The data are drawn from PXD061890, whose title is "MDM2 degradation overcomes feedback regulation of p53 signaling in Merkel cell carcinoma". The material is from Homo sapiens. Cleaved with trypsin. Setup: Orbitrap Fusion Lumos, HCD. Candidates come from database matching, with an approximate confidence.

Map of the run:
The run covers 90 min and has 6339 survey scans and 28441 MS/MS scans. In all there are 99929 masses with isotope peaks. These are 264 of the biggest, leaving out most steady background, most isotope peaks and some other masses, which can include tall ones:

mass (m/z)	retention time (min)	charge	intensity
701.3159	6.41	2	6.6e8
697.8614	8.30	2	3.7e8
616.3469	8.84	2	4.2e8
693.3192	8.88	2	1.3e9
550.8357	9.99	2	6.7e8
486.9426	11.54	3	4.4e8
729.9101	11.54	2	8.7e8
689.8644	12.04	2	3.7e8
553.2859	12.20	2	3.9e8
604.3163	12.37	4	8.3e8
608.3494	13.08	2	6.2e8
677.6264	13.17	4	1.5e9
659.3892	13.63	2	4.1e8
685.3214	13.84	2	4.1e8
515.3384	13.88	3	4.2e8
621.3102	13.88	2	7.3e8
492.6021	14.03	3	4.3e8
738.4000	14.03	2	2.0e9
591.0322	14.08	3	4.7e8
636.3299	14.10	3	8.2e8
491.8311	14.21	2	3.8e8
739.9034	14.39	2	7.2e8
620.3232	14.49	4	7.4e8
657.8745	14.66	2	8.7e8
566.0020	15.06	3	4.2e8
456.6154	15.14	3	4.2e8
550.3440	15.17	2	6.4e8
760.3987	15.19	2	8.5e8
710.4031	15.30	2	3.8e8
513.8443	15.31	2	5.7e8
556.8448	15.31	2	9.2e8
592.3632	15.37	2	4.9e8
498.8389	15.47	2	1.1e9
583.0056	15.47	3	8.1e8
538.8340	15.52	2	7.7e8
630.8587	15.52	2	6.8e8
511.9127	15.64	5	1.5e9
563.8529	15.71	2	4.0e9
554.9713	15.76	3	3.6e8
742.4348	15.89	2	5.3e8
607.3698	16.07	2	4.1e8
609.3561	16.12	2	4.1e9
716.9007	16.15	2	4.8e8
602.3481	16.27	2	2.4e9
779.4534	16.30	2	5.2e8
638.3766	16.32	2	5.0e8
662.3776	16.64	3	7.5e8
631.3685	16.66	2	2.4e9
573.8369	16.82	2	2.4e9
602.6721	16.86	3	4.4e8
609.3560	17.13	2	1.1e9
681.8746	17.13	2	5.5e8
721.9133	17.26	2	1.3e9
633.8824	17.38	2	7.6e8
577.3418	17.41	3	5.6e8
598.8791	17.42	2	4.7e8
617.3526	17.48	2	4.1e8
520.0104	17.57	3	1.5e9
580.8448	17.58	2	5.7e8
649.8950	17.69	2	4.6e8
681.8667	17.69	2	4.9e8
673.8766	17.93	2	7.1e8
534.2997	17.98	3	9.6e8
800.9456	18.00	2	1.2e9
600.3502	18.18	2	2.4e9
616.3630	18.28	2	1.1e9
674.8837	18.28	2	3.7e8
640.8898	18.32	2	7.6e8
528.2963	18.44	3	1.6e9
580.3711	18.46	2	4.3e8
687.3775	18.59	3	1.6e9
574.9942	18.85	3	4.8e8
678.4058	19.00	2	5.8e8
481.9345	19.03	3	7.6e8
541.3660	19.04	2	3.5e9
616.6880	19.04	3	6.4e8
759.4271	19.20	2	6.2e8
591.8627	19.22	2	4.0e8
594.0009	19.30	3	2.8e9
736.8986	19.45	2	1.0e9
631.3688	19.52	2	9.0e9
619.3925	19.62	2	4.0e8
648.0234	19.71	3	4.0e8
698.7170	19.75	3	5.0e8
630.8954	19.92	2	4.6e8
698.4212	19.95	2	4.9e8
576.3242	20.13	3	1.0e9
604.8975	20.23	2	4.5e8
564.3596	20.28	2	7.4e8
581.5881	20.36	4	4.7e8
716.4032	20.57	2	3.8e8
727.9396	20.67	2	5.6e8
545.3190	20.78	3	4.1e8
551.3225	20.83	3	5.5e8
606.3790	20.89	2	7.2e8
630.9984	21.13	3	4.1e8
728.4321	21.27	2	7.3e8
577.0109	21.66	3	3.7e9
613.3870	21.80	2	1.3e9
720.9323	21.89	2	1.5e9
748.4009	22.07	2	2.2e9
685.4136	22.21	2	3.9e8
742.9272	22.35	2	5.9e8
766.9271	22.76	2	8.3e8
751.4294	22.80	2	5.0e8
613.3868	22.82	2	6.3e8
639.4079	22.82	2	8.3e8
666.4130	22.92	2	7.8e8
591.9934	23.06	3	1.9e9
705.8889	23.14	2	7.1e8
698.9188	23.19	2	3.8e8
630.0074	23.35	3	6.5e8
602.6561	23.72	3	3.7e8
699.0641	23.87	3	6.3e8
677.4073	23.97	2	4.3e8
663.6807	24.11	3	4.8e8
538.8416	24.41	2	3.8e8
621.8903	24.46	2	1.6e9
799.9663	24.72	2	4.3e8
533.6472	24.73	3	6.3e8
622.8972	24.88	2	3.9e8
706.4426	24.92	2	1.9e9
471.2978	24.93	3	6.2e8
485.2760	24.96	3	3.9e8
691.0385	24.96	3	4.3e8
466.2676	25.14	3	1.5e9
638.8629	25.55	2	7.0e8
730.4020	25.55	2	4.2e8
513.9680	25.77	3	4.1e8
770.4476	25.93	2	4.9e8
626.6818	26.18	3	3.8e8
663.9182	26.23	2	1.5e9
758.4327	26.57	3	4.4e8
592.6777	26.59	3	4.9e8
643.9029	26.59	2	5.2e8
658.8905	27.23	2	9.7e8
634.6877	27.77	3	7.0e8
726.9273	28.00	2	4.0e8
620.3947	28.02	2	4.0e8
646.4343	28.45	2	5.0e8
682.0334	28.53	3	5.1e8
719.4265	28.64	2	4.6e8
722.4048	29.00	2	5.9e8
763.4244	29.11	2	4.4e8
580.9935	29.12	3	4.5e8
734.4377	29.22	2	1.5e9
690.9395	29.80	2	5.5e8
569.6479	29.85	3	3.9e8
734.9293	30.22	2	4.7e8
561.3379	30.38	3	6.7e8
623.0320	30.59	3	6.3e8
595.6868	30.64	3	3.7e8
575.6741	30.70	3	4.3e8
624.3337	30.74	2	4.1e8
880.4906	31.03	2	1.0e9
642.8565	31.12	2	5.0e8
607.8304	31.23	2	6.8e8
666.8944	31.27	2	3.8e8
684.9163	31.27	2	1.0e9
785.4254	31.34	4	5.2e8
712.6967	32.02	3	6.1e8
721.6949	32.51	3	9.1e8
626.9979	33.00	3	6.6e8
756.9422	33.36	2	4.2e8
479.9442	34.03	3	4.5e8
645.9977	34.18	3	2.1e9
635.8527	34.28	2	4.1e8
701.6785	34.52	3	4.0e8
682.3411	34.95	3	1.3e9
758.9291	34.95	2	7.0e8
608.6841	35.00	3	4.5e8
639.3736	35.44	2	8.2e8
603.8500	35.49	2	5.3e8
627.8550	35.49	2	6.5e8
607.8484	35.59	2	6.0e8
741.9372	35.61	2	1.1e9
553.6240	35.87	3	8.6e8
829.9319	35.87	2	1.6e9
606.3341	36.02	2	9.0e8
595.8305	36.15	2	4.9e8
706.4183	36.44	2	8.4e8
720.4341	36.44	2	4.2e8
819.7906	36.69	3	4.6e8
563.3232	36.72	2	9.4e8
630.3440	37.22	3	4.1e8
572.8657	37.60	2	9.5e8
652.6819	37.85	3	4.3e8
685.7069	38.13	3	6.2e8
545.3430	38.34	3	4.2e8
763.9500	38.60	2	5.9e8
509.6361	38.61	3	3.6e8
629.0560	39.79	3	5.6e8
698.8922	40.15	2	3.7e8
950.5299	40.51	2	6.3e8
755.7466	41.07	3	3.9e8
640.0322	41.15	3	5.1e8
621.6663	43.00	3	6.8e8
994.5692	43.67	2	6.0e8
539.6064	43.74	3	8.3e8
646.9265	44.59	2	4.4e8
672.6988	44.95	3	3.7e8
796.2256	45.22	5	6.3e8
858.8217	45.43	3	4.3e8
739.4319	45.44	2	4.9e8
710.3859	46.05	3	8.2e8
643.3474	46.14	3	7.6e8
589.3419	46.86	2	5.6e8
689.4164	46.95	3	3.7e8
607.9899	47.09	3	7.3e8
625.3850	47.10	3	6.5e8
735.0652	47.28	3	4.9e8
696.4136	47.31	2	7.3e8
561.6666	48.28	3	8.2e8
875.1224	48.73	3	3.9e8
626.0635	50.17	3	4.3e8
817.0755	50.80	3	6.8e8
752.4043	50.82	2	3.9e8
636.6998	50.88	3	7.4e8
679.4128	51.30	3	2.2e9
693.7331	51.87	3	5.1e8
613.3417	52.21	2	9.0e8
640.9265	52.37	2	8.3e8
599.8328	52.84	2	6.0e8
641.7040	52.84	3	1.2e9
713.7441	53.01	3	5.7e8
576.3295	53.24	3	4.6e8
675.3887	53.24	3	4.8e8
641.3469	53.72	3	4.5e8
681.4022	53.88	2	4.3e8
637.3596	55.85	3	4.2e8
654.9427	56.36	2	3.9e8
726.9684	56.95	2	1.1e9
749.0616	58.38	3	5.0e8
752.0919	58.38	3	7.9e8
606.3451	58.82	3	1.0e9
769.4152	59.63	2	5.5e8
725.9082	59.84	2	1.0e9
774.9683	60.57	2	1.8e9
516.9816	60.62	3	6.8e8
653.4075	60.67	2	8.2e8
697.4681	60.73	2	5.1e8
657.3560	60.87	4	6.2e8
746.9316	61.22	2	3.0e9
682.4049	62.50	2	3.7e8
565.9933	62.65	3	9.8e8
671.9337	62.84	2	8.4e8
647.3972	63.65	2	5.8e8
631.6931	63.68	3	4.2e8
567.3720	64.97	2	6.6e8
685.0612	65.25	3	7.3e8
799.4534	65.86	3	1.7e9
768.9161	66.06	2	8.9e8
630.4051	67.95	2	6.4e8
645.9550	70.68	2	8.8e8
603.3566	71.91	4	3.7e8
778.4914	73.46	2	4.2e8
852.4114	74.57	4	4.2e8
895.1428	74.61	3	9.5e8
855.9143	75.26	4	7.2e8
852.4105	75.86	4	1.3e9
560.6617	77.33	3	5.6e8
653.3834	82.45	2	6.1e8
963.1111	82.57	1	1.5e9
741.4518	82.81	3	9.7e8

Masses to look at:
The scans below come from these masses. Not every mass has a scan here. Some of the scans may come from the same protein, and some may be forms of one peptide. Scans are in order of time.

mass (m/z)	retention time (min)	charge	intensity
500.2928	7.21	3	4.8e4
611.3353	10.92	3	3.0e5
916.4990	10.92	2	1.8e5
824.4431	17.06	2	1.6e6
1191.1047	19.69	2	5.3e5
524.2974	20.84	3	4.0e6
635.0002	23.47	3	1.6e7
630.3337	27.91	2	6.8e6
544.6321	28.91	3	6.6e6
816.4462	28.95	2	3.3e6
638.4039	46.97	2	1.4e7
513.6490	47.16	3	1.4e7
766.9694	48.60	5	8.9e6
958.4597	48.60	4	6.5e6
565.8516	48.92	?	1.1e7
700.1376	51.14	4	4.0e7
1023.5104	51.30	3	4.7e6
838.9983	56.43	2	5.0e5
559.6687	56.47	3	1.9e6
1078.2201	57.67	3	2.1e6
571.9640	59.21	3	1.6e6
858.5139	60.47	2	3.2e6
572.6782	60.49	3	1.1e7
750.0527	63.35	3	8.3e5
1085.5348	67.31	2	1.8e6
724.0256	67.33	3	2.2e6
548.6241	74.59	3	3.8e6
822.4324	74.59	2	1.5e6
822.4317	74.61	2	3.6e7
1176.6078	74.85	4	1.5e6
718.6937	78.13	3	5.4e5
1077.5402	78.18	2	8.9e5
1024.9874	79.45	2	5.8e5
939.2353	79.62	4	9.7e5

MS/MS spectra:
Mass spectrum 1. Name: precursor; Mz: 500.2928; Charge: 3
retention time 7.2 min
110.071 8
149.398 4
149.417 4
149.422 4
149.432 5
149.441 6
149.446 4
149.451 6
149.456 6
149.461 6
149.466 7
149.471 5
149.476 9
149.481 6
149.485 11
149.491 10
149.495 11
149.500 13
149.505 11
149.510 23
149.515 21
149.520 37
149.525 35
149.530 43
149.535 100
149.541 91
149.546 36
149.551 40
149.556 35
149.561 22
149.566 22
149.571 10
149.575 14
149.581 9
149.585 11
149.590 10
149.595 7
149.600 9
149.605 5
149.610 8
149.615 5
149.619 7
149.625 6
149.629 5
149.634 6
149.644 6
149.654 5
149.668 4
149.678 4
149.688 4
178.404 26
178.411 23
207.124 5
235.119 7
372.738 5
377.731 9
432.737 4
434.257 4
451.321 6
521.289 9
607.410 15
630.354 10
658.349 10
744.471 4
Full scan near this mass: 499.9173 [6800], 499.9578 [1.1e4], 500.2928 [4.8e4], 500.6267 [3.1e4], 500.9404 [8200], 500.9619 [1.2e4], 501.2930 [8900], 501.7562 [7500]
Annotation: 451.321 -> y1 +K[+304.2071], 607.410 -> y3 +GV, 744.471 -> y4 +H, 372.738 -> y4^2+, 434.257 -> b1 +[+304.2071]-E, 521.289 -> b2 +S, 658.349 -> b3 +H, 630.354 -> a3, 110.071 -> immonium H
ID: [+304.2071]-ESHPHGVK[+304.2071]
How sure: fairly confident, 90%
Source protein: Small acidic protein (SMAP, O00193)

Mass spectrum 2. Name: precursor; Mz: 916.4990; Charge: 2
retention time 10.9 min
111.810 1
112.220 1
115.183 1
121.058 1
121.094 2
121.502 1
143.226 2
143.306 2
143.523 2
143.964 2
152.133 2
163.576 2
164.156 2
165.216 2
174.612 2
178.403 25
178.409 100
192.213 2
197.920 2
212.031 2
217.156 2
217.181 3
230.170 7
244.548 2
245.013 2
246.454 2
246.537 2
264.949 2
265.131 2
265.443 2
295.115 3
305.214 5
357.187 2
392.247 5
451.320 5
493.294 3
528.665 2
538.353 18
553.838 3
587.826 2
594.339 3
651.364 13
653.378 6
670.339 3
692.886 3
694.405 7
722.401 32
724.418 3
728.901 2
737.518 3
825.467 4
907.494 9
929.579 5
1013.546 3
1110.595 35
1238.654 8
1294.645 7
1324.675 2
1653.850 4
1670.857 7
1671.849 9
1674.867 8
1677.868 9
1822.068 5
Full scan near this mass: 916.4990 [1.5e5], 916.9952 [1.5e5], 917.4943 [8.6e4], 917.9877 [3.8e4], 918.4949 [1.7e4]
Annotation: 451.320 -> y1 +K[+304.2071], 538.353 -> y2 +S, 653.378 -> y3 +D, 724.418 -> y4 +A, 825.467 -> y5 +T, 1013.546 -> y7 +ST, 1110.595 -> y8 +P, 1238.654 -> y10 +GA, 392.247 -> b1 +[+304.2071]-S, 493.294 -> b2 +T, 594.339 -> b3 +T, 651.364 -> b4 +G, 722.401 -> b5 +A, 1294.645 -> b11, 694.405 -> a5, 907.494 -> p-18^2+, 305.214 -> cleaved tag
ID: [+304.2071]-STTGAPSTTADSK[+304.2071]
How sure: confident, 99%
Source protein: E3 ubiquitin-protein ligase HECTD1 (HECTD1, Q9ULT8)

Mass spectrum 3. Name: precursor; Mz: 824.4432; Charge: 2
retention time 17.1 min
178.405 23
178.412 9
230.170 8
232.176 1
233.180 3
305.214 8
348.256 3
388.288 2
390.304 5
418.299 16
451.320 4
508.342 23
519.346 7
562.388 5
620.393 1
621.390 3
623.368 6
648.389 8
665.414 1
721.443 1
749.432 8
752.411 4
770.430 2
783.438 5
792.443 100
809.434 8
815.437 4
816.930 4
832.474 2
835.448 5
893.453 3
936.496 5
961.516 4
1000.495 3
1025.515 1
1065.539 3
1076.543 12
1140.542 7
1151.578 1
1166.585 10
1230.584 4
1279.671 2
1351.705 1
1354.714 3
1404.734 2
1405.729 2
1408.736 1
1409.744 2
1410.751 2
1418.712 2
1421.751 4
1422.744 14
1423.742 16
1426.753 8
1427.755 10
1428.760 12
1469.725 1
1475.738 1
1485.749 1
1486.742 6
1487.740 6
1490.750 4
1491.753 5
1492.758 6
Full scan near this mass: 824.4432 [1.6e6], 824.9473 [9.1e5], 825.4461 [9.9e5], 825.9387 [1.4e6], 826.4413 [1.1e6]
Annotation: 451.320 -> y1 +K[+304.2071], 508.342 -> y2 +G, 623.368 -> y3 +D, 752.411 -> y4 +E, 1000.495 -> y6 +TM[+15.9949], 1230.584 -> y8 +TE, 418.299 -> b1 +[+304.2071]-L, 519.346 -> b2 +T, 648.389 -> b3 +E, 749.432 -> b4 +T, 1025.515 -> b6 +M[+15.9949]E, 1140.542 -> b7 +D, 835.448 -> y5-64, 936.496 -> y6-64, 1065.539 -> y7-64, 1166.585 -> y8-64, 832.474 -> b5-64, 961.516 -> b6-64, 1076.543 -> b7-64, 390.304 -> a1, 620.393 -> a3, 721.443 -> a4, 792.443 -> p-64^2+, 815.437 -> p-18^2+, 305.214 -> cleaved tag
ID: [+304.2071]-LTETM[+15.9949]EDGK[+304.2071]
How sure: confident, 99%
Source protein: DNA-directed RNA polymerase III subunit RPC3 (POLR3C, Q9BUI4)

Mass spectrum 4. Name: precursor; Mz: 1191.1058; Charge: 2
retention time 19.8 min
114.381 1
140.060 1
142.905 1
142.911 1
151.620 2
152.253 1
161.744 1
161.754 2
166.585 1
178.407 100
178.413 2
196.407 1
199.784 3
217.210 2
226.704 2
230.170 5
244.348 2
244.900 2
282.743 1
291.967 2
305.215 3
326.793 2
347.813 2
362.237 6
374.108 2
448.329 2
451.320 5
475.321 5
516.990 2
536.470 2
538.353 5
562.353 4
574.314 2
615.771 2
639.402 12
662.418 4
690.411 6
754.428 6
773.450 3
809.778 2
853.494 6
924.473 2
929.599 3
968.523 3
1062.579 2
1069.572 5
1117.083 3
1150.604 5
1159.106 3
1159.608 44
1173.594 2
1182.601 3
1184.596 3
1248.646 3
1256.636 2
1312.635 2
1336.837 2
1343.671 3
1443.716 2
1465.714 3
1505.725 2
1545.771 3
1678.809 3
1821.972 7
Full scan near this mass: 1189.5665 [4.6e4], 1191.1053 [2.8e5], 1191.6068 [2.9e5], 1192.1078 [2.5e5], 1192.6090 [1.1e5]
Annotation: 451.320 -> y1 +K[+304.2071], 538.353 -> y2 +S, 639.402 -> y3 +T, 754.428 -> y4 +D, 853.494 -> y5 +V, 968.523 -> y6 +D, 1069.572 -> y7 +T, 1184.596 -> y8 +D, 1443.716 -> y11 +TSA, 362.237 -> b1 +[+304.2071]-G, 475.321 -> b2 +L, 562.353 -> b3 +S, 690.411 -> b4 +Q, 1312.635 -> b10, 773.450 -> b5-64, 1062.579 -> b8-64, 1248.646 -> b10-64, 1678.809 -> b14-64, 662.418 -> a4, 1159.106 -> p-64^2+, 1182.601 -> p-17^2+, 305.215 -> cleaved tag
ID: [+304.2071]-GLSQM[+15.9949]TTSADTDVDTSK[+304.2071]
How sure: confident, 99%
Source protein: Beta-adducin (ADD2, P35612)

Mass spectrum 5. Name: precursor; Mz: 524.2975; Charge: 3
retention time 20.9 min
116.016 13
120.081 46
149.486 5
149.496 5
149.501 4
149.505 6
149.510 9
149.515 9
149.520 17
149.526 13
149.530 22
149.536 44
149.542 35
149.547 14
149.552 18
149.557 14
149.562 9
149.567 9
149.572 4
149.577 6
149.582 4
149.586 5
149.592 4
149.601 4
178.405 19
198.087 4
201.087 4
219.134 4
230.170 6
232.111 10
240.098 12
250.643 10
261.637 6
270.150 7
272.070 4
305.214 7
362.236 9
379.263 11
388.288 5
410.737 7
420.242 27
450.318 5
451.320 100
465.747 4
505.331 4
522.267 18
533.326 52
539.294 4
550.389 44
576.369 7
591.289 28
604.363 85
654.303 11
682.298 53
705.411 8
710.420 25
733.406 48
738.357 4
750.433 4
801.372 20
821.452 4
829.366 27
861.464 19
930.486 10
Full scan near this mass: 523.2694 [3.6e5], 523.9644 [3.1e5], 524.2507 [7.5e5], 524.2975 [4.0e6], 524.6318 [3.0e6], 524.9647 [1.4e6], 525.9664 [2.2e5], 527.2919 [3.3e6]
Annotation: 451.320 -> y1 +K[+304.2071], 550.389 -> y2 +V, 710.420 -> y3 +C[+57.0215], 420.242 -> b1 +[+304.2071]-D, 533.326 -> b2 +L, 604.363 -> b3 +A, 733.406 -> b4 +E, 861.464 -> b5 +Q, 821.452 -> y4-17, 505.331 -> a2, 576.369 -> a3, 705.411 -> a4, 305.214 -> cleaved tag
ID: [+304.2071]-DLAEQC[+57.0215]VK[+304.2071]
How sure: confident, 99%
Source protein: E3 ubiquitin-protein ligase HECTD1 (HECTD1, Q9ULT8)

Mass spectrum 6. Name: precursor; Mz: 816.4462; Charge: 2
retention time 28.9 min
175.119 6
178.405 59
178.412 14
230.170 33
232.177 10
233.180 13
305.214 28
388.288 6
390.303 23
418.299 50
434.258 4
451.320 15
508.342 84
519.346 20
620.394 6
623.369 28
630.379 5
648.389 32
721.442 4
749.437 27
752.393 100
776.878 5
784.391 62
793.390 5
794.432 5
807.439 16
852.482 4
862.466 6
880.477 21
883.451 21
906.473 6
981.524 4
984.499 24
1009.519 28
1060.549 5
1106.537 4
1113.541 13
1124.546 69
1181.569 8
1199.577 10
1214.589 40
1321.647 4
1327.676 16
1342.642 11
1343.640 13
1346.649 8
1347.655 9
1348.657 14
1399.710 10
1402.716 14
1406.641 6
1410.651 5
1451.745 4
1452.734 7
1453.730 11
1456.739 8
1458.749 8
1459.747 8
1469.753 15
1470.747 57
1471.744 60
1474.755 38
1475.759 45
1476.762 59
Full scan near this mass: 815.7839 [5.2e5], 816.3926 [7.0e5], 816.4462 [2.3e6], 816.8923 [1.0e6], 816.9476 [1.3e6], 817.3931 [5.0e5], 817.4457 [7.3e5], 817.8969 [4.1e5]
Compared with scan 3, this peptide measures about 15.99 Da lighter. Recurring here: that scan's b1, b2, b3, b4, y1, y2 and y3. Moved by the same mass: scan 3's b6 to 1009.519, b7 to 1124.546, y6 to 984.499, y8 to 1214.589.
Annotation: 451.320 -> y1 +K[+304.2071], 508.342 -> y2 +G, 623.369 -> y3 +D, 883.451 -> y5 +ME, 984.499 -> y6 +T, 1113.541 -> y7 +E, 1214.589 -> y8 +T, 418.299 -> b1 +[+304.2071]-L, 519.346 -> b2 +T, 648.389 -> b3 +E, 749.437 -> b4 +T, 880.477 -> b5 +M, 1009.519 -> b6 +E, 1124.546 -> b7 +D, 1181.569 -> b8 +G, 630.379 -> b3-18, 862.466 -> b5-18, 1106.537 -> b7-18, 390.303 -> a1, 620.394 -> a3, 721.442 -> a4, 852.482 -> a5, 981.524 -> a6, 807.439 -> p-18^2+, 305.214 -> cleaved tag
ID: [+304.2071]-LTETMEDGK[+304.2071]
How sure: confident, 99%
Source protein: DNA-directed RNA polymerase III subunit RPC3 (POLR3C, Q9BUI4)

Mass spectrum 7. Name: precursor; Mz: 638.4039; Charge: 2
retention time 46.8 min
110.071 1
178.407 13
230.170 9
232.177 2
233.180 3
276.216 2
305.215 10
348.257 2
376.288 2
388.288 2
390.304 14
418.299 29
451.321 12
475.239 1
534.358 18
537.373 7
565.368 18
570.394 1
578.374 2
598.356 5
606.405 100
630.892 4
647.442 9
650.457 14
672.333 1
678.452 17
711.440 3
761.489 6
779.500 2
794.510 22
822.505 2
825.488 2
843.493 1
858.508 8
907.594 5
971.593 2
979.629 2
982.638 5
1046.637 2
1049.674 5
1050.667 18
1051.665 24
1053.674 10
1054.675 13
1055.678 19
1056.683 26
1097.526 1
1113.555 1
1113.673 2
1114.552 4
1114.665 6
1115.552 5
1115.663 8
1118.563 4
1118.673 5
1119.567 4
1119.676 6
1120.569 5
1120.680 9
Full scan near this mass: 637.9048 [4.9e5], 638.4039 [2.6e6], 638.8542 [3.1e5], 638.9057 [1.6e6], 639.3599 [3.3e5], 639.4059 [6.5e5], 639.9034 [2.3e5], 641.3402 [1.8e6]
Annotation: no assignments
ID: unknown

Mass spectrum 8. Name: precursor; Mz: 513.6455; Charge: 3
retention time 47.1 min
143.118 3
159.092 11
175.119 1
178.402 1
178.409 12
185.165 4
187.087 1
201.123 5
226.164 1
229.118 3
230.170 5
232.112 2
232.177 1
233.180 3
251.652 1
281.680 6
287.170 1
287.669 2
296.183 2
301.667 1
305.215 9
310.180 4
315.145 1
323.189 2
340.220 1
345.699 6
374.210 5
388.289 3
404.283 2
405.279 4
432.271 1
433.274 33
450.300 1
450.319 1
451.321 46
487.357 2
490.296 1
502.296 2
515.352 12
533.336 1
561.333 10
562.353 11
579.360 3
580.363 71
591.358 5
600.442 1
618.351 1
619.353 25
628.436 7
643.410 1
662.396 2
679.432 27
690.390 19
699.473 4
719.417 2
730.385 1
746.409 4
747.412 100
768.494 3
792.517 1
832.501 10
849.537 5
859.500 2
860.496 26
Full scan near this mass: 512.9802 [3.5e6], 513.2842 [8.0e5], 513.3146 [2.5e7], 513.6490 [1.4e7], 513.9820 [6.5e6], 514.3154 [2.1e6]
Annotation: 451.321 -> y1 +K[+304.2071], 226.164 -> y1^2+, 580.363 -> y2 +E, 679.432 -> y3 +V, 340.220 -> y3^2+, 792.517 -> y4 +L, 849.537 -> y5 +G, 433.274 -> b1 +[+304.2071]-Q, 619.353 -> b2 +W, 690.390 -> b3 +A, 747.412 -> b4 +G, 860.496 -> b5 +L, 562.353 -> y2-18, 281.680 -> y2-18^2+, 730.385 -> b4-17, 405.279 -> a1, 591.358 -> a2, 662.396 -> a3, 719.417 -> a4, 832.501 -> a5, 201.123 -> int. VE-28, 229.118 -> int. VE, 315.145 -> int. WAG, 159.092 -> immonium W, 305.215 -> cleaved tag
ID: [+304.2071]-QWAGLVEK[+304.2071]
How sure: confident, 99%
Source protein: Apolipoprotein E (APOE, P02649)

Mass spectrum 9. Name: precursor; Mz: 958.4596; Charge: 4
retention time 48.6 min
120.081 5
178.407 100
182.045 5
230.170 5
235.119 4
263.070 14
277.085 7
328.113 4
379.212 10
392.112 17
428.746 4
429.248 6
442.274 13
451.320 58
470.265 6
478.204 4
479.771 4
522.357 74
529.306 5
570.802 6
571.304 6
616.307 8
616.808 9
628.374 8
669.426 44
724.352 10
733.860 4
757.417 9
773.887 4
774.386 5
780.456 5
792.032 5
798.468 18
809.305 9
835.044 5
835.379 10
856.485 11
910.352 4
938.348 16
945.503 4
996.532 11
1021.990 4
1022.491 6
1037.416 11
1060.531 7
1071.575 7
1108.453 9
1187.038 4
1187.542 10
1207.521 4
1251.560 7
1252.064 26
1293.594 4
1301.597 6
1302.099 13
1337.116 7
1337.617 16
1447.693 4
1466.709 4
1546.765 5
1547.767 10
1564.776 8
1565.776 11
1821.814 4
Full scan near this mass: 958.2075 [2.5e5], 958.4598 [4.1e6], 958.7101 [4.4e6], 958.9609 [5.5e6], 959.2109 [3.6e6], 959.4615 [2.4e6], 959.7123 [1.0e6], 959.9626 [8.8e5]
Annotation: 451.320 -> y1 +K[+304.2071], 522.357 -> y2 +A, 669.426 -> y3 +F, 798.468 -> y4 +E, 945.503 -> y5 +M[+15.9949], 1060.531 -> y6 +D, 442.274 -> b1 +[+304.2071]-H, 529.306 -> b2 +S, 628.374 -> b3 +V, 757.417 -> b4 +E, 379.212 -> b4^2+, 856.485 -> b5 +V, 428.746 -> b5^2+, 1071.575 -> b7 +TN, 616.307 -> b8^2+ +C[+57.0215], 1564.776 -> b11 +FSV, 1187.038 -> b18^2+, 1251.560 -> b19^2+ +E, 780.456 -> y4-18, 996.532 -> y6-64, 470.265 -> b6-18^2+, 1447.693 -> b10-18, 724.352 -> b10-18^2+, 1546.765 -> b11-18, 773.887 -> b11-18^2+, 235.119 -> int. PH, 263.070 -> int. DM[+15.9949], 277.085 -> int. M[+15.9949]E, 392.112 -> int. DM[+15.9949]E, 478.204 -> int. PHNE, 120.081 -> immonium F, 616.808 -> b8^2+ isotope, 774.386 -> b11-18^2+ isotope, 1187.542 -> b18^2+ isotope, 1547.767 -> b11-18 isotope, 1565.776 -> b11 isotope
ID: [+304.2071]-HSVEVTNC[+57.0215]FSVPHNESEDEVAVDM[+15.9949]EFAK[+304.2071]
How sure: confident, 99%
Source protein: Eukaryotic translation initiation factor 3 subunit F (EIF3F, O00303)

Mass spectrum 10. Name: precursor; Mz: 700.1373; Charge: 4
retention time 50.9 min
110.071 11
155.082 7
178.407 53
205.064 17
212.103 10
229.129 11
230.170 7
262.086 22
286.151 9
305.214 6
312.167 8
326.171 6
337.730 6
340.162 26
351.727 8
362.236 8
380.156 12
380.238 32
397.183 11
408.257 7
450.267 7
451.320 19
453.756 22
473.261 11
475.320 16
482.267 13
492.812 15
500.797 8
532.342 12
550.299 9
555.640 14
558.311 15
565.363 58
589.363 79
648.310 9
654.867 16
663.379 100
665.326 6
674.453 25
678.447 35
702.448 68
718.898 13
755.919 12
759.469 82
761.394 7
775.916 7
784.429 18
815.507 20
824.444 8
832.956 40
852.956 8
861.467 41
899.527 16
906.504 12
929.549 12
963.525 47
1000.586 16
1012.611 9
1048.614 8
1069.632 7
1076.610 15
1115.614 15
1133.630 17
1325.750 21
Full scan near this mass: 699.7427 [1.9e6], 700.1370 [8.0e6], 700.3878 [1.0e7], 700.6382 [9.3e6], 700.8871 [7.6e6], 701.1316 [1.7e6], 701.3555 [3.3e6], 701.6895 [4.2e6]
Annotation: no assignments
ID: no reliable match

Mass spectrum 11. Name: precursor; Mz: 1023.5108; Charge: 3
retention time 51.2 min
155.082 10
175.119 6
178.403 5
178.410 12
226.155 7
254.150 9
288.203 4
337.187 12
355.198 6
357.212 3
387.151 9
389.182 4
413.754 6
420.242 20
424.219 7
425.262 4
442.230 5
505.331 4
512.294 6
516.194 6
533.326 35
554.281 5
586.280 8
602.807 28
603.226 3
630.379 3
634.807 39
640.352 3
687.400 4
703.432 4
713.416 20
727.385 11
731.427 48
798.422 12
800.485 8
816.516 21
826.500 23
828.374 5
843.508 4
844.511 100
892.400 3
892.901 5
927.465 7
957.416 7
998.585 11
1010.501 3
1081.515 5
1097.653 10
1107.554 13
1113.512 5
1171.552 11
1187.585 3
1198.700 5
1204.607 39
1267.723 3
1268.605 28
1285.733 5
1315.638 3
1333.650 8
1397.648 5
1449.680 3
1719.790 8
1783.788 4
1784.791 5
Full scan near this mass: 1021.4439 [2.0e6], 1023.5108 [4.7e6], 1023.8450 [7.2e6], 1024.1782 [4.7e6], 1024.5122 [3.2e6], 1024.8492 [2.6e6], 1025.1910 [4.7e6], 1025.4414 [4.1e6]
Annotation: 175.119 -> y1 +R, 288.203 -> y2 +L, 425.262 -> y3 +H, 512.294 -> y4 +S, 640.352 -> y5 +Q, 727.385 -> y6 +S, 798.422 -> y7 +A, 927.465 -> y8 +E, 1171.552 -> y10 +PM[+15.9949], 586.280 -> y10^2+, 1268.605 -> y11 +P, 634.807 -> y11^2+, 1397.648 -> y12 +E, 1783.788 -> y16, 892.400 -> y16^2+, 420.242 -> b1 +[+304.2071]-D, 533.326 -> b2 +L, 630.379 -> b3 +P, 731.427 -> b4 +T, 844.511 -> b5 +I, 998.585 -> b7 +PG, 1097.653 -> b8 +V, 1198.700 -> b9 +T, 1285.733 -> b10 +S, 1010.501 -> y9-64, 1107.554 -> y10-64, 554.281 -> y10-64^2+, 1204.607 -> y11-64, 602.807 -> y11-64^2+, 1333.650 -> y12-64, 1719.790 -> y16-64, 713.416 -> b4-18, 826.500 -> b5-18, 1267.723 -> b10-18, 505.331 -> a2, 703.432 -> a4, 816.516 -> a5, 155.082 -> int. PG, 254.150 -> int. PGV, 355.198 -> int. PGVT, 387.151 -> int. PSSD, 442.230 -> int. PGVTS, 516.194 -> int. PSSDE, 892.901 -> y16^2+ isotope, 1784.791 -> y16 isotope
ID: [+304.2071]-DLPTIPGVTSPSSDEPPM[+15.9949]EASQSHLR
How sure: confident, 99%
Source protein: Eukaryotic translation initiation factor 4E-binding protein 1 (EIF4EBP1, Q13541)

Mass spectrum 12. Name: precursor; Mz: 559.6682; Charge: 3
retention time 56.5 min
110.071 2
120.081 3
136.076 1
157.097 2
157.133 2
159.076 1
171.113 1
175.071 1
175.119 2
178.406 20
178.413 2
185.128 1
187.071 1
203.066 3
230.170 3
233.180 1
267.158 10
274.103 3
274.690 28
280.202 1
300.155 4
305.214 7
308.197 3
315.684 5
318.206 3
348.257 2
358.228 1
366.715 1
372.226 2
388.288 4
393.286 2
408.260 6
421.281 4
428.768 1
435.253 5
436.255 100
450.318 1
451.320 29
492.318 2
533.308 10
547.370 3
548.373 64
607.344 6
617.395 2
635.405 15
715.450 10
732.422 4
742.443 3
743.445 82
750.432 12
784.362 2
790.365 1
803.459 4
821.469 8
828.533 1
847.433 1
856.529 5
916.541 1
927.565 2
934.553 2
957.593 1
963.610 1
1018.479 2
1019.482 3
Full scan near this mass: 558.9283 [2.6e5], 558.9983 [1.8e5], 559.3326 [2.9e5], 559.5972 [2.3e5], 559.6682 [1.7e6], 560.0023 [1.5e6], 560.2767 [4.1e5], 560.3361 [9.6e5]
Annotation: 451.320 -> y1 +K[+304.2071], 548.373 -> y2 +P, 274.690 -> y2^2+, 635.405 -> y3 +S, 318.206 -> y3^2+, 750.432 -> y4 +D, 821.469 -> y5 +A, 934.553 -> y6 +I, 436.255 -> b1 +[+304.2071]-M, 533.308 -> b2 +P, 743.445 -> b4 +PL, 856.529 -> b5 +I, 927.565 -> b6 +A, 617.395 -> y3-18, 732.422 -> y4-18, 366.715 -> y4-18^2+, 803.459 -> y5-18, 916.541 -> y6-18, 408.260 -> a1, 715.450 -> a4, 828.533 -> a5, 157.133 -> int. IA-28, 159.076 -> int. AD-28, 175.071 -> int. DS-28, 185.128 -> int. IA, 187.071 -> int. AD, 203.066 -> int. DS, 274.103 -> int. ADS, 300.155 -> int. IAD, 308.197 -> int. PPL, 421.281 -> int. PPLI, 492.318 -> int. PPLIA, 607.344 -> int. PPLIAD, 305.214 -> cleaved tag
ID: [+304.2071]-MPPLIADSPK[+304.2071]
How sure: confident, 99%
Source protein: 5'-AMP-activated protein kinase catalytic subunit alpha-2 (PRKAA2, P54646)

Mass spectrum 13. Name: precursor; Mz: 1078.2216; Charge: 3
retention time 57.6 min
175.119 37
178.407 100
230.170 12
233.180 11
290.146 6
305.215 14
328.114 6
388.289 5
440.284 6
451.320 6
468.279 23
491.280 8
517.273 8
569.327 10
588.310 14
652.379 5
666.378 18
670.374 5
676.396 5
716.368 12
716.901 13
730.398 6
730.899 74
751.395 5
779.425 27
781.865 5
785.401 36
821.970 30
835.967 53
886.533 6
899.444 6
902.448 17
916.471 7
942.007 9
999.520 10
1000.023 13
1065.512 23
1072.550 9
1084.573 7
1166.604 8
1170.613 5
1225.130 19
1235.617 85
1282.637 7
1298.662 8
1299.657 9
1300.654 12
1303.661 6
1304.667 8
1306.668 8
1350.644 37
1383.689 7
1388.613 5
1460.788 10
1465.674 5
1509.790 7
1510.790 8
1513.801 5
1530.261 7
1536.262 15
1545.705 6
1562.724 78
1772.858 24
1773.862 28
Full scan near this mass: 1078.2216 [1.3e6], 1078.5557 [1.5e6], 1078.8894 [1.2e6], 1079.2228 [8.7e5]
Annotation: 175.119 -> y1 +R, 290.146 -> y2 +D, 517.273 -> y4 +NL, 588.310 -> y5 +A, 716.368 -> y6 +Q, 902.448 -> y7 +W, 1065.512 -> y8 +Y, 1235.617 -> y10 +GI, 1350.644 -> y11 +D, 1465.674 -> y12 +D, 1562.724 -> y13 +P, 781.865 -> y13^2+, 1772.858 -> y15 +PI, 468.279 -> b1 +[+304.2071]-Y, 569.327 -> b2 +T, 670.374 -> b3 +T, 785.401 -> b4 +D, 899.444 -> b5 +N, 666.378 -> b6^2+ +K[+304.2071], 1460.788 -> b7 +E, 730.899 -> b7^2+, 779.425 -> b8^2+ +P, 835.967 -> b9^2+ +I, 942.007 -> b11^2+ +PD, 999.520 -> b12^2+ +D, 1084.573 -> b14^2+ +GI, 1545.705 -> y13-17, 440.284 -> a1, 1072.550 -> p-17^3+, 328.114 -> int. PDD, 676.396 -> int. NK[+304.2071]E, 305.215 -> cleaved tag, 1000.023 -> b12^2+ isotope, 1773.862 -> y15 isotope
ID: [+304.2071]-YTTDNK[+304.2071]EPIPDDGIYWQANLDR
How sure: confident, 99%
Source protein: DNA-directed RNA polymerase III subunit RPC3 (POLR3C, Q9BUI4)

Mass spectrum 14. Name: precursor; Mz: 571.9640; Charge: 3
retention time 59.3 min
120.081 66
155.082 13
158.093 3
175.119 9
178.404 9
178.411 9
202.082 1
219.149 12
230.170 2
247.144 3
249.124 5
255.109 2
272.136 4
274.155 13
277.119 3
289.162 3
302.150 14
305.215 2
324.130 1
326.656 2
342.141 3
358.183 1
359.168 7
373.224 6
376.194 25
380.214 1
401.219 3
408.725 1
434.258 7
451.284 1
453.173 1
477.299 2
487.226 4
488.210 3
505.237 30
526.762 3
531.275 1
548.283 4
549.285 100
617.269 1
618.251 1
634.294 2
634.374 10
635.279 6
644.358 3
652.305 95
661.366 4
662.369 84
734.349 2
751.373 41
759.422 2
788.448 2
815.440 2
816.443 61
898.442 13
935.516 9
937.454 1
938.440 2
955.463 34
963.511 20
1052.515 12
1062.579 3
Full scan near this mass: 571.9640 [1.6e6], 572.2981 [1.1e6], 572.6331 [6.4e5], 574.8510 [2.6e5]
Annotation: 175.119 -> y1 +R, 289.162 -> y2 +N, 376.194 -> y3 +S, 505.237 -> y4 +E, 652.305 -> y5 +F, 326.656 -> y5^2+, 751.373 -> y6 +V, 898.442 -> y7 +F, 955.463 -> y8 +G, 1052.515 -> y9 +P, 526.762 -> y9^2+, 434.258 -> b1 +[+304.2071]-E, 549.285 -> b2 +D, 662.369 -> b3 +L, 759.422 -> b4 +P, 816.443 -> b5 +G, 963.511 -> b6 +F, 1062.579 -> b7 +V, 158.093 -> y1-17, 272.136 -> y2-17, 358.183 -> y3-18, 359.168 -> y3-17, 487.226 -> y4-18, 488.210 -> y4-17, 634.294 -> y5-18, 635.279 -> y5-17, 734.349 -> y6-17, 937.454 -> y8-18, 938.440 -> y8-17, 531.275 -> b2-18, 644.358 -> b3-18, 634.374 -> a3, 788.448 -> a5, 935.516 -> a6, 155.082 -> int. PG, 202.082 -> int. SN, 219.149 -> int. FV-28, 247.144 -> int. FV, 249.124 -> int. FE-28, 277.119 -> int. FE, 302.150 -> int. PGF, 401.219 -> int. PGFV, 548.283 -> int. PGFVF, 120.081 -> immonium F, 305.215 -> cleaved tag
ID: [+304.2071]-EDLPGFVFESNR
How sure: confident, 99%
Source protein: E3 ubiquitin-protein ligase HECTD1 (HECTD1, Q9ULT8)

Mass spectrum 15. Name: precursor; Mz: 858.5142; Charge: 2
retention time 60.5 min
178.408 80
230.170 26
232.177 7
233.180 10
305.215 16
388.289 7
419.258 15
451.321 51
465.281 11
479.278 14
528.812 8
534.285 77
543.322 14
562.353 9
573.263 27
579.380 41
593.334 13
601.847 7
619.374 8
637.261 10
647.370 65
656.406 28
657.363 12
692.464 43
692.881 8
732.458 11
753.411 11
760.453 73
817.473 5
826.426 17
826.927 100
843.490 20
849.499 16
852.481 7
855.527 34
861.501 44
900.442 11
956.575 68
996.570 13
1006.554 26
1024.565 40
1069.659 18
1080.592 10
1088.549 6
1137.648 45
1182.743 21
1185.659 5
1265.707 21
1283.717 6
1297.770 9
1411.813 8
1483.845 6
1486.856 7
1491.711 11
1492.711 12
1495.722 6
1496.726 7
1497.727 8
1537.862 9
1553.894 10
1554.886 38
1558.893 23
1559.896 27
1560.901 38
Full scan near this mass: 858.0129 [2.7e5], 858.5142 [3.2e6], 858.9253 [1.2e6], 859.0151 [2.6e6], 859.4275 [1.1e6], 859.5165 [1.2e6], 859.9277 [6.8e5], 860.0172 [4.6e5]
Annotation: 451.321 -> y1 +K[+304.2071], 579.380 -> y2 +Q, 692.464 -> y3 +L, 855.527 -> y4 +Y, 956.575 -> y5 +T, 1069.659 -> y6 +I, 1182.743 -> y7 +L, 1297.770 -> y8 +D, 419.258 -> b1 +[+304.2071]-N, 534.285 -> b2 +D, 647.370 -> b3 +L, 760.453 -> b4 +I, 861.501 -> b5 +T, 1024.565 -> b6 +Y, 1137.648 -> b7 +L, 1265.707 -> b8 +Q, 562.353 -> y2-17, 843.490 -> b5-18, 1006.554 -> b6-18, 619.374 -> a3, 732.458 -> a4, 996.570 -> a6, 305.215 -> cleaved tag
ID: [+304.2071]-NDLITYLQK[+304.2071]
How sure: confident, 99%
Source protein: E3 ubiquitin-protein ligase HECTD1 (HECTD1, Q9ULT8)

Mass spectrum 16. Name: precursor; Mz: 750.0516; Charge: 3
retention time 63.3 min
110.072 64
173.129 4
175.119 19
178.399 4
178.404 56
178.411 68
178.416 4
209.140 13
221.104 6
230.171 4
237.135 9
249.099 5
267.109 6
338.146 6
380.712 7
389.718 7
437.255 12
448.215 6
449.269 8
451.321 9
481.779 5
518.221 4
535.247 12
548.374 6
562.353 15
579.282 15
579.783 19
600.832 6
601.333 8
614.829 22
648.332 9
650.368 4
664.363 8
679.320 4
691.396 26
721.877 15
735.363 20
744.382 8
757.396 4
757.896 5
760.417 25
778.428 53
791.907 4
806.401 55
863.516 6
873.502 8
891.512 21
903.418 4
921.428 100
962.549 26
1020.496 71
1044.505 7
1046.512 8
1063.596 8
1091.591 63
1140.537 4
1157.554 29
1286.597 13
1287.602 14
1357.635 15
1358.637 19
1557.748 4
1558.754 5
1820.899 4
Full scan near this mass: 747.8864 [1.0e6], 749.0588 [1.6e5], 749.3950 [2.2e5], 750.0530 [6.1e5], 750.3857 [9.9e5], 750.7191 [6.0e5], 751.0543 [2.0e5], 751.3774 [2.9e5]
Annotation: 175.119 -> y1 +R, 448.215 -> y4 +GSE, 535.247 -> y5 +S, 648.332 -> y6 +L, 735.363 -> y7 +S, 806.401 -> y8 +A, 921.428 -> y9 +D, 1020.496 -> y10 +V, 1157.554 -> y11 +H, 579.282 -> y11^2+, 1286.597 -> y12 +E, 1357.635 -> y13 +A, 679.320 -> y13^2+, 1557.748 -> y15 +SI, 449.269 -> b2 +[+304.2071]-GS, 562.353 -> b3 +L, 691.396 -> b4 +E, 778.428 -> b5 +S, 891.512 -> b6 +I, 962.549 -> b7 +A, 1091.591 -> b8 +E, 614.829 -> b9^2+ +H, 664.363 -> b10^2+ +V, 721.877 -> b11^2+ +D, 757.396 -> b12^2+ +A, 518.221 -> y5-17, 903.418 -> y9-18, 1140.537 -> y11-17, 760.417 -> b5-18, 873.502 -> b6-18, 791.907 -> b13-18^2+, 863.516 -> a6, 1063.596 -> a8, 744.382 -> p-17^3+, 209.140 -> int. HV-28, 237.135 -> int. HV, 249.099 -> int. EH-18, 267.109 -> int. EH, 338.146 -> int. AEH, 110.072 -> immonium H, 579.783 -> y11^2+ isotope, 757.896 -> b12^2+ isotope, 1287.602 -> y12 isotope, 1358.637 -> y13 isotope, 1558.754 -> y15 isotope
ID: [+304.2071]-GSLESIAEHVDASLSGSER
How sure: confident, 99%
Source protein: Centrosome-associated protein 350 (CEP350, Q5VT06)

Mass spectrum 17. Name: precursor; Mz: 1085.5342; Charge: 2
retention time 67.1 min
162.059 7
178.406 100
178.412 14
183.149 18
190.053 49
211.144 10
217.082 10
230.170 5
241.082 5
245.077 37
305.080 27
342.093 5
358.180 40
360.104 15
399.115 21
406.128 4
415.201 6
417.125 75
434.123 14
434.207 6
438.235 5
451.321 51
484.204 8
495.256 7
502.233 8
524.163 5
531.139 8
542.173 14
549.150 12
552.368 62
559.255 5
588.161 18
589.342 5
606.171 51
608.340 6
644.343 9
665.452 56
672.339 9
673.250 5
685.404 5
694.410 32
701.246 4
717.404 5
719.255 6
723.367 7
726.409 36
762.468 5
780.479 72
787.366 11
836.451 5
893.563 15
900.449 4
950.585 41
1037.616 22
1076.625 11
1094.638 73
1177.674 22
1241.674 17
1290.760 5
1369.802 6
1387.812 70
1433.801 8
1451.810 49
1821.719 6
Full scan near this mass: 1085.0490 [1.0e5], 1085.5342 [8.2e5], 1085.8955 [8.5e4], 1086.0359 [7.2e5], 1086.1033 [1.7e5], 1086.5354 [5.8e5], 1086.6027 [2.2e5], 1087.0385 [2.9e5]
Annotation: 451.321 -> y1 +K[+304.2071], 552.368 -> y2 +T, 665.452 -> y3 +L, 780.479 -> y4 +D, 893.563 -> y5 +I, 950.585 -> y6 +G, 1037.616 -> y7 +S, 1094.638 -> y8 +G, 1241.674 -> y9 +M[+15.9949], 1451.810 -> y11 +PL, 726.409 -> y11^2+, 190.053 -> b1 +[+42.0106]-M[+15.9949], 305.080 -> b2 +D, 434.123 -> b3 +E, 549.150 -> b4 +D, 606.171 -> b5 +G, 719.255 -> b6 +L, 762.468 -> y4-18, 1076.625 -> y8-18, 1177.674 -> y9-64, 1290.760 -> y10-64, 1387.812 -> y11-64, 1433.801 -> y11-18, 694.410 -> y11-64^2+, 717.404 -> y11-18^2+, 241.082 -> b2-64, 531.139 -> b4-18, 542.173 -> b5-64, 588.161 -> b5-18, 701.246 -> b6-18, 162.059 -> a1, 406.128 -> a3, 183.149 -> int. LP-28, 211.144 -> int. LP, 217.082 -> int. DE-28, 245.077 -> int. DE, 342.093 -> int. DED-18, 358.180 -> int. PLM[+15.9949], 360.104 -> int. DED, 415.201 -> int. PLM[+15.9949]G, 417.125 -> int. DEDG, 502.233 -> int. PLM[+15.9949]GS, 559.255 -> int. PLM[+15.9949]GSG
ID: [+42.0106]-M[+15.9949]DEDGLPLM[+15.9949]GSGIDLTK[+304.2071]
How sure: confident, 99%
Source protein: WASH complex subunit 3 (WASHC3, Q9Y3C0)

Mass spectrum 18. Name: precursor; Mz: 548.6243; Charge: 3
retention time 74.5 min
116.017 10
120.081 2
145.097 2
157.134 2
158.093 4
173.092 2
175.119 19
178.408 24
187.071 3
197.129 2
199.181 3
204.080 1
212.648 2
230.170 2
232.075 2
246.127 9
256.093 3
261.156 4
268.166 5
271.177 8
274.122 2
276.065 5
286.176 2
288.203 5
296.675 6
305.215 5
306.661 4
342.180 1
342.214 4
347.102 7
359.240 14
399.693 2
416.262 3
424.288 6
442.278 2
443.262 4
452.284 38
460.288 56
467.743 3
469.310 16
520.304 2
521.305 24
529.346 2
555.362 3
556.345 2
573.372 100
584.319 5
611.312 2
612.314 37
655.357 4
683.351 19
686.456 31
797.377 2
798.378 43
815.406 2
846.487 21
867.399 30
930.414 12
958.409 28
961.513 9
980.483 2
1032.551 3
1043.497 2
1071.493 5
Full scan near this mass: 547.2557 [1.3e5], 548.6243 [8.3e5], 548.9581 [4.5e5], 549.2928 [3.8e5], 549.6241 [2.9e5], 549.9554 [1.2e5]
Annotation: 175.119 -> y1 +R, 288.203 -> y2 +L, 359.240 -> y3 +A, 460.288 -> y4 +T, 573.372 -> y5 +I, 686.456 -> y6 +I, 846.487 -> y7 +C[+57.0215], 961.513 -> y8 +D, 1032.551 -> y9 +A, 452.284 -> b1 +[+304.2071]-F, 612.314 -> b2 +C[+57.0215], 683.351 -> b3 +A, 798.378 -> b4 +D, 958.409 -> b5 +C[+57.0215], 1071.493 -> b6 +I, 158.093 -> y1-17, 271.177 -> y2-17, 342.214 -> y3-17, 442.278 -> y4-18, 443.262 -> y4-17, 555.362 -> y5-18, 556.345 -> y5-17, 424.288 -> a1, 584.319 -> a2, 655.357 -> a3, 930.414 -> a5, 1043.497 -> a6, 145.097 -> int. TA-28, 173.092 -> int. TA, 187.071 -> int. AD, 204.080 -> int. C[+57.0215]A-28, 232.075 -> int. C[+57.0215]A, 246.127 -> int. C[+57.0215]I-28, 268.166 -> int. ITA-18, 274.122 -> int. C[+57.0215]I, 276.065 -> int. DC[+57.0215], 286.176 -> int. ITA, 347.102 -> int. C[+57.0215]AD, 120.081 -> immonium F, 305.215 -> cleaved tag
ID: [+304.2071]-FC[+57.0215]ADC[+57.0215]IITALR
How sure: confident, 99%
Source protein: E3 ubiquitin-protein ligase RING2 (RNF2, Q99496)

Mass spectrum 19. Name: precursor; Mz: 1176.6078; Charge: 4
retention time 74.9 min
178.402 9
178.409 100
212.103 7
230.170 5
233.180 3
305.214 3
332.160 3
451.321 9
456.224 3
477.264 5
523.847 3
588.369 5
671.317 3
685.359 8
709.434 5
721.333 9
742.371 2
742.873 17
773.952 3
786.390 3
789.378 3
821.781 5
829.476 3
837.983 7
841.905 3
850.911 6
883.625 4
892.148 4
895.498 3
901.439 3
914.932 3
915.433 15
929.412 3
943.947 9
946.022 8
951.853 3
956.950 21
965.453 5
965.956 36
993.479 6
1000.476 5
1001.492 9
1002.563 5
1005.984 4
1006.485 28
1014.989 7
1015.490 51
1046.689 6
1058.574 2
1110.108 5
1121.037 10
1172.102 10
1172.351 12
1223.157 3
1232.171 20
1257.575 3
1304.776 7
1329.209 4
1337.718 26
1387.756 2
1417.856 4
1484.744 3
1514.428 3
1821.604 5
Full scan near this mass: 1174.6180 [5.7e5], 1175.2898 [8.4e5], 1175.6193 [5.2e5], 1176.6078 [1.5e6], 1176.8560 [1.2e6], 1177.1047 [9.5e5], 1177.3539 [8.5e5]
Annotation: 451.321 -> y1 +K[+304.2071], 883.625 -> y2 +K[+304.2071], 1046.689 -> y3 +Y, 523.847 -> y3^2+, 588.369 -> y4^2+ +E, 1304.776 -> y5 +E, 1417.856 -> y6 +L, 709.434 -> y6^2+, 773.952 -> y7^2+ +E, 837.983 -> y8^2+ +Q, 895.498 -> y9^2+ +D, 946.022 -> y10^2+ +T, 1002.563 -> y11^2+ +L, 1110.108 -> y13^2+ +SQ, 1232.171 -> y15^2+ +PF, 821.781 -> y15^3+, 1337.718 -> y17^2+ +PN, 892.148 -> y17^3+, 477.264 -> b2 +[+304.2071]-GD, 721.333 -> b4 +ED, 685.359 -> b7^2+ +TK[+304.2071]D, 1484.744 -> b8 +D, 742.873 -> b8^2+, 786.390 -> b9^2+ +S, 850.911 -> b10^2+ +E, 915.433 -> b11^2+ +E, 965.956 -> b12^2+ +T, 1015.490 -> b13^2+ +V, 1121.037 -> b15^2+ +PN, 829.476 -> y8-17^2+, 1223.157 -> y15-18^2+, 1329.209 -> y17-17^2+, 841.905 -> b10-18^2+, 956.950 -> b12-18^2+, 1006.485 -> b13-18^2+, 1172.102 -> p-18^4+, 1172.351 -> p-17^4+, 212.103 -> int. PN, 332.160 -> int. PFS, 456.224 -> int. PNPF, 671.317 -> int. PNPFSQ, 305.214 -> cleaved tag
ID: [+304.2071]-GDEDTK[+304.2071]DDSEETVPNPFSQLTDQELEEYK[+304.2071]K[+304.2071]
How sure: confident, 99%
Source protein: Beta-adducin (ADD2, P35612)

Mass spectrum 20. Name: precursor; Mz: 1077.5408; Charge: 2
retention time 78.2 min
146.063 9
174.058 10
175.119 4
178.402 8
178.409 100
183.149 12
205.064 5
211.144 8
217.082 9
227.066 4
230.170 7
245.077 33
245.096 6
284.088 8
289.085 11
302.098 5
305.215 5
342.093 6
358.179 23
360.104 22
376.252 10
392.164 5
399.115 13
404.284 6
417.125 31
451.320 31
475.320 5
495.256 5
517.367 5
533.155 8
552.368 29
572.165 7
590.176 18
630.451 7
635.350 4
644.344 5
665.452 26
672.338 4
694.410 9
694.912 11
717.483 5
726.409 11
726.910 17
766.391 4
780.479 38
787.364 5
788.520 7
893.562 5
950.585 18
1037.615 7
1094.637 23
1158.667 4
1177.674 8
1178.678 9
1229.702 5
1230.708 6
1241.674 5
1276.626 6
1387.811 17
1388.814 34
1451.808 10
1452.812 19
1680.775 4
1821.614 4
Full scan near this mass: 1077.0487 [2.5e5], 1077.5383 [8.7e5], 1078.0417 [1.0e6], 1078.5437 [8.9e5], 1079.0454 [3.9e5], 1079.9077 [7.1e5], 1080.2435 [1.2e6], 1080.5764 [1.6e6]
Relative to scan 17, this peptide measures about 15.99 Da lighter. Recurring here: that scan's y4, y5, y6, y7, y8, y9, y11 and y11^2+. Moved by the same mass: that scan's b2 to 289.085, b4 to 533.155, b5 to 590.176.
Annotation: 451.320 -> y1 +K[+304.2071], 552.368 -> y2 +T, 665.452 -> y3 +L, 780.479 -> y4 +D, 893.562 -> y5 +I, 950.585 -> y6 +G, 1037.615 -> y7 +S, 1094.637 -> y8 +G, 1241.674 -> y9 +M[+15.9949], 1451.808 -> y11 +PL, 726.409 -> y11^2+, 174.058 -> b1 +[+42.0106]-M, 289.085 -> b2 +D, 533.155 -> b4 +ED, 590.176 -> b5 +G, 1177.674 -> y9-64, 1387.811 -> y11-64, 694.410 -> y11-64^2+, 572.165 -> b5-18, 146.063 -> a1, 284.088 -> int. EDG-18, 302.098 -> int. EDG, 342.093 -> int. DED-18, 358.179 -> int. PLM[+15.9949], 360.104 -> int. DED, 417.125 -> int. DEDG, 305.215 -> cleaved tag, 694.912 -> y11-64^2+ isotope, 726.910 -> y11^2+ isotope, 1178.678 -> y9-64 isotope
ID: [+42.0106]-MDEDGLPLM[+15.9949]GSGIDLTK[+304.2071]
How sure: confident, 99%
Source protein: WASH complex subunit 3 (WASHC3, Q9Y3C0)

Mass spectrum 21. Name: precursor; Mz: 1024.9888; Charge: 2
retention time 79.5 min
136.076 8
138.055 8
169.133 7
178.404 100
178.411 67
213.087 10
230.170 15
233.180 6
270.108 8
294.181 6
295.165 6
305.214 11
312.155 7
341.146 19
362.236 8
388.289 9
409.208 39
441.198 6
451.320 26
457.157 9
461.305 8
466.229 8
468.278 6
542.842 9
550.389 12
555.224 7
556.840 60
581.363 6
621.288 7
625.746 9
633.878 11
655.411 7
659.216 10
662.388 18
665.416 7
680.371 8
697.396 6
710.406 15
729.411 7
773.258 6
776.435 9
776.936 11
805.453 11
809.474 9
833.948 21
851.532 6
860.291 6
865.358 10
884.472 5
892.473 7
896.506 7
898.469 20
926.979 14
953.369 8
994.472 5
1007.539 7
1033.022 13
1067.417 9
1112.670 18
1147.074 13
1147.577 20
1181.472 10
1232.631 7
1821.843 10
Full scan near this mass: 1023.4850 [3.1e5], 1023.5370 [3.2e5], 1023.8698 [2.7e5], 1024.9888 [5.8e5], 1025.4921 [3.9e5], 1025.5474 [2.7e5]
Annotation: no assignments
ID: no reliable match

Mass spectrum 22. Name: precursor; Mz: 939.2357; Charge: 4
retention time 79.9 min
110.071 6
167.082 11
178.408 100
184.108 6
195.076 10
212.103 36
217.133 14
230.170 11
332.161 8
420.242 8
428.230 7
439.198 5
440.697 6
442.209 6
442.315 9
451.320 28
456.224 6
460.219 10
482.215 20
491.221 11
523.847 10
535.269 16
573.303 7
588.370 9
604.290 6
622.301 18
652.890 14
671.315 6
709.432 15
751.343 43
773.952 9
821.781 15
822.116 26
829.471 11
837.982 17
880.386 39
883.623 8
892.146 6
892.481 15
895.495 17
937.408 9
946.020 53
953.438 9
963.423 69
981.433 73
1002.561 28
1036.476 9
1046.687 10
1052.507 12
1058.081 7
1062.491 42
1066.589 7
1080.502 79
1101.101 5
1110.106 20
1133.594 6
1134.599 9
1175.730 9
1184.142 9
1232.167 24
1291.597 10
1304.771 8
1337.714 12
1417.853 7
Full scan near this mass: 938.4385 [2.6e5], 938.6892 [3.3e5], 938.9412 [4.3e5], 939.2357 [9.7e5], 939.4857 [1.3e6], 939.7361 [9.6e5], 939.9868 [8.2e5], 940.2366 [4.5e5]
Against scan 19, the neutral mass is about 949.49 Da lighter. Shared peaks include that scan's y9^2+, y10^2+, y11^2+, y13^2+, y15^2+, y15^3+, y17^2+ and y17^3+. Moved by the same mass: that scan's b8 to 535.269 (b2 here).
Annotation: 451.320 -> y1 +K[+304.2071], 883.623 -> y2 +K[+304.2071], 442.315 -> y2^2+, 1046.687 -> y3 +Y, 523.847 -> y3^2+, 1175.730 -> y4 +E, 588.370 -> y4^2+, 1304.771 -> y5 +E, 652.890 -> y5^2+, 1417.853 -> y6 +L, 709.432 -> y6^2+, 773.952 -> y7^2+ +E, 837.982 -> y8^2+ +Q, 895.495 -> y9^2+ +D, 946.020 -> y10^2+ +T, 1002.561 -> y11^2+ +L, 1066.589 -> y12^2+ +Q, 1110.106 -> y13^2+ +S, 1232.167 -> y15^2+ +PF, 821.781 -> y15^3+, 1337.714 -> y17^2+ +PN, 892.146 -> y17^3+, 420.242 -> b1 +[+304.2071]-D, 535.269 -> b2 +D, 622.301 -> b3 +S, 751.343 -> b4 +E, 880.386 -> b5 +E, 981.433 -> b6 +T, 1080.502 -> b7 +V, 1291.597 -> b9 +PN, 829.471 -> y8-17^2+, 1058.081 -> y12-17^2+, 1101.101 -> y13-18^2+, 604.290 -> b3-18, 963.423 -> b6-18, 1062.491 -> b7-18, 953.438 -> a6, 1052.507 -> a7, 184.108 -> int. PN-28, 212.103 -> int. PN, 332.161 -> int. PFS, 456.224 -> int. PNPF, 460.219 -> int. PFSQ, 573.303 -> int. PFSQL, 671.315 -> int. PNPFSQ, 822.116 -> y15^3+ isotope, 892.481 -> y17^3+ isotope
ID: [+304.2071]-DDSEETVPNPFSQLTDQELEEYK[+304.2071]K[+304.2071]
How sure: confident, 99%
Source protein: Beta-adducin (ADD2, P35612)

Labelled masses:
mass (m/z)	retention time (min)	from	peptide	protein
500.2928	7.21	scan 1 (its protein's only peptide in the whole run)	[+304.2071]-ESHPHGVK[+304.2071]	SMAP (rests on one peptide)
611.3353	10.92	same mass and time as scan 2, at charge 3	[+304.2071]-STTGAPSTTADSK[+304.2071]	HECTD1
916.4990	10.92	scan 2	[+304.2071]-STTGAPSTTADSK[+304.2071]	HECTD1
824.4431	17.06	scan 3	[+304.2071]-LTETM[+15.9949]EDGK[+304.2071]	POLR3C
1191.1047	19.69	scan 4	[+304.2071]-GLSQM[+15.9949]TTSADTDVDTSK[+304.2071]	ADD2
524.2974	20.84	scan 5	[+304.2071]-DLAEQC[+57.0215]VK[+304.2071]	HECTD1
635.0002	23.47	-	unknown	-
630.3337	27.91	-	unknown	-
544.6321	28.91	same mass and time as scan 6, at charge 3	[+304.2071]-LTETMEDGK[+304.2071]	POLR3C
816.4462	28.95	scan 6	[+304.2071]-LTETMEDGK[+304.2071]	POLR3C
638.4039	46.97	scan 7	unknown	-
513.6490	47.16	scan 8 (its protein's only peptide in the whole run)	[+304.2071]-QWAGLVEK[+304.2071]	APOE (rests on one peptide)
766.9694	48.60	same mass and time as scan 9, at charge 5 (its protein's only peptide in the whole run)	[+304.2071]-HSVEVTNC[+57.0215]FSVPHNESEDEVAVDM[+15.9949]EFAK[+304.2071]	EIF3F (rests on one peptide)
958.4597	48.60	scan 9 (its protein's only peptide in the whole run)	[+304.2071]-HSVEVTNC[+57.0215]FSVPHNESEDEVAVDM[+15.9949]EFAK[+304.2071]	EIF3F (rests on one peptide)
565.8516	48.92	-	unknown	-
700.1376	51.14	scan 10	unknown	-
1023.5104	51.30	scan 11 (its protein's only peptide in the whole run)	[+304.2071]-DLPTIPGVTSPSSDEPPM[+15.9949]EASQSHLR	EIF4EBP1 (rests on one peptide)
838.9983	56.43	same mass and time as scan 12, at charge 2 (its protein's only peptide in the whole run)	[+304.2071]-MPPLIADSPK[+304.2071]	PRKAA2 (rests on one peptide)
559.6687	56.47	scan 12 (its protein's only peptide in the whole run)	[+304.2071]-MPPLIADSPK[+304.2071]	PRKAA2 (rests on one peptide)
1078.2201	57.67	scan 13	[+304.2071]-YTTDNK[+304.2071]EPIPDDGIYWQANLDR	POLR3C
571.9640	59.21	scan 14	[+304.2071]-EDLPGFVFESNR	HECTD1
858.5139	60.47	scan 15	[+304.2071]-NDLITYLQK[+304.2071]	HECTD1
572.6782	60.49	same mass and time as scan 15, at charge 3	[+304.2071]-NDLITYLQK[+304.2071]	HECTD1
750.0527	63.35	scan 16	[+304.2071]-GSLESIAEHVDASLSGSER	CEP350
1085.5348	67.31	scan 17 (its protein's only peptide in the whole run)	[+42.0106]-M[+15.9949]DEDGLPLM[+15.9949]GSGIDLTK[+304.2071]	WASHC3 (rests on one peptide)
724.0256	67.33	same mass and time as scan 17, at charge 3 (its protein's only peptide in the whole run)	[+42.0106]-M[+15.9949]DEDGLPLM[+15.9949]GSGIDLTK[+304.2071]	WASHC3 (rests on one peptide)
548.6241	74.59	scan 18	[+304.2071]-FC[+57.0215]ADC[+57.0215]IITALR	RNF2
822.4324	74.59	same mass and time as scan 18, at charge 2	[+304.2071]-FC[+57.0215]ADC[+57.0215]IITALR	RNF2
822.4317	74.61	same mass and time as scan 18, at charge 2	[+304.2071]-FC[+57.0215]ADC[+57.0215]IITALR	RNF2
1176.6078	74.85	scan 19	[+304.2071]-GDEDTK[+304.2071]DDSEETVPNPFSQLTDQELEEYK[+304.2071]K[+304.2071]	ADD2
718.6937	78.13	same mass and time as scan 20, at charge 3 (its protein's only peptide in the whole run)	[+42.0106]-MDEDGLPLM[+15.9949]GSGIDLTK[+304.2071]	WASHC3 (rests on one peptide)
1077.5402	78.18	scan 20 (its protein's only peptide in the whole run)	[+42.0106]-MDEDGLPLM[+15.9949]GSGIDLTK[+304.2071]	WASHC3 (rests on one peptide)
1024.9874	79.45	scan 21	unknown	-
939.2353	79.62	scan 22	[+304.2071]-DDSEETVPNPFSQLTDQELEEYK[+304.2071]K[+304.2071]	ADD2

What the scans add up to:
- Scans 2, 5, 14 and 15: 4 peptides of E3 ubiquitin-protein ligase HECTD1 (HECTD1, Q9ULT8). These scans cover residues 118-125, 259-271, 783-794 and 1911-1919 of its 2610 residues.
- Scans 3, 6 and 13: 2 peptides of DNA-directed RNA polymerase III subunit RPC3 (POLR3C, Q9BUI4). These scans cover residues 129-137 and 220-241 of its 534 residues.
- Scans 4, 19 and 22: 3 peptides of Beta-adducin (ADD2, P35612). These scans cover residues 541-570 and 665-681 of its 726 residues.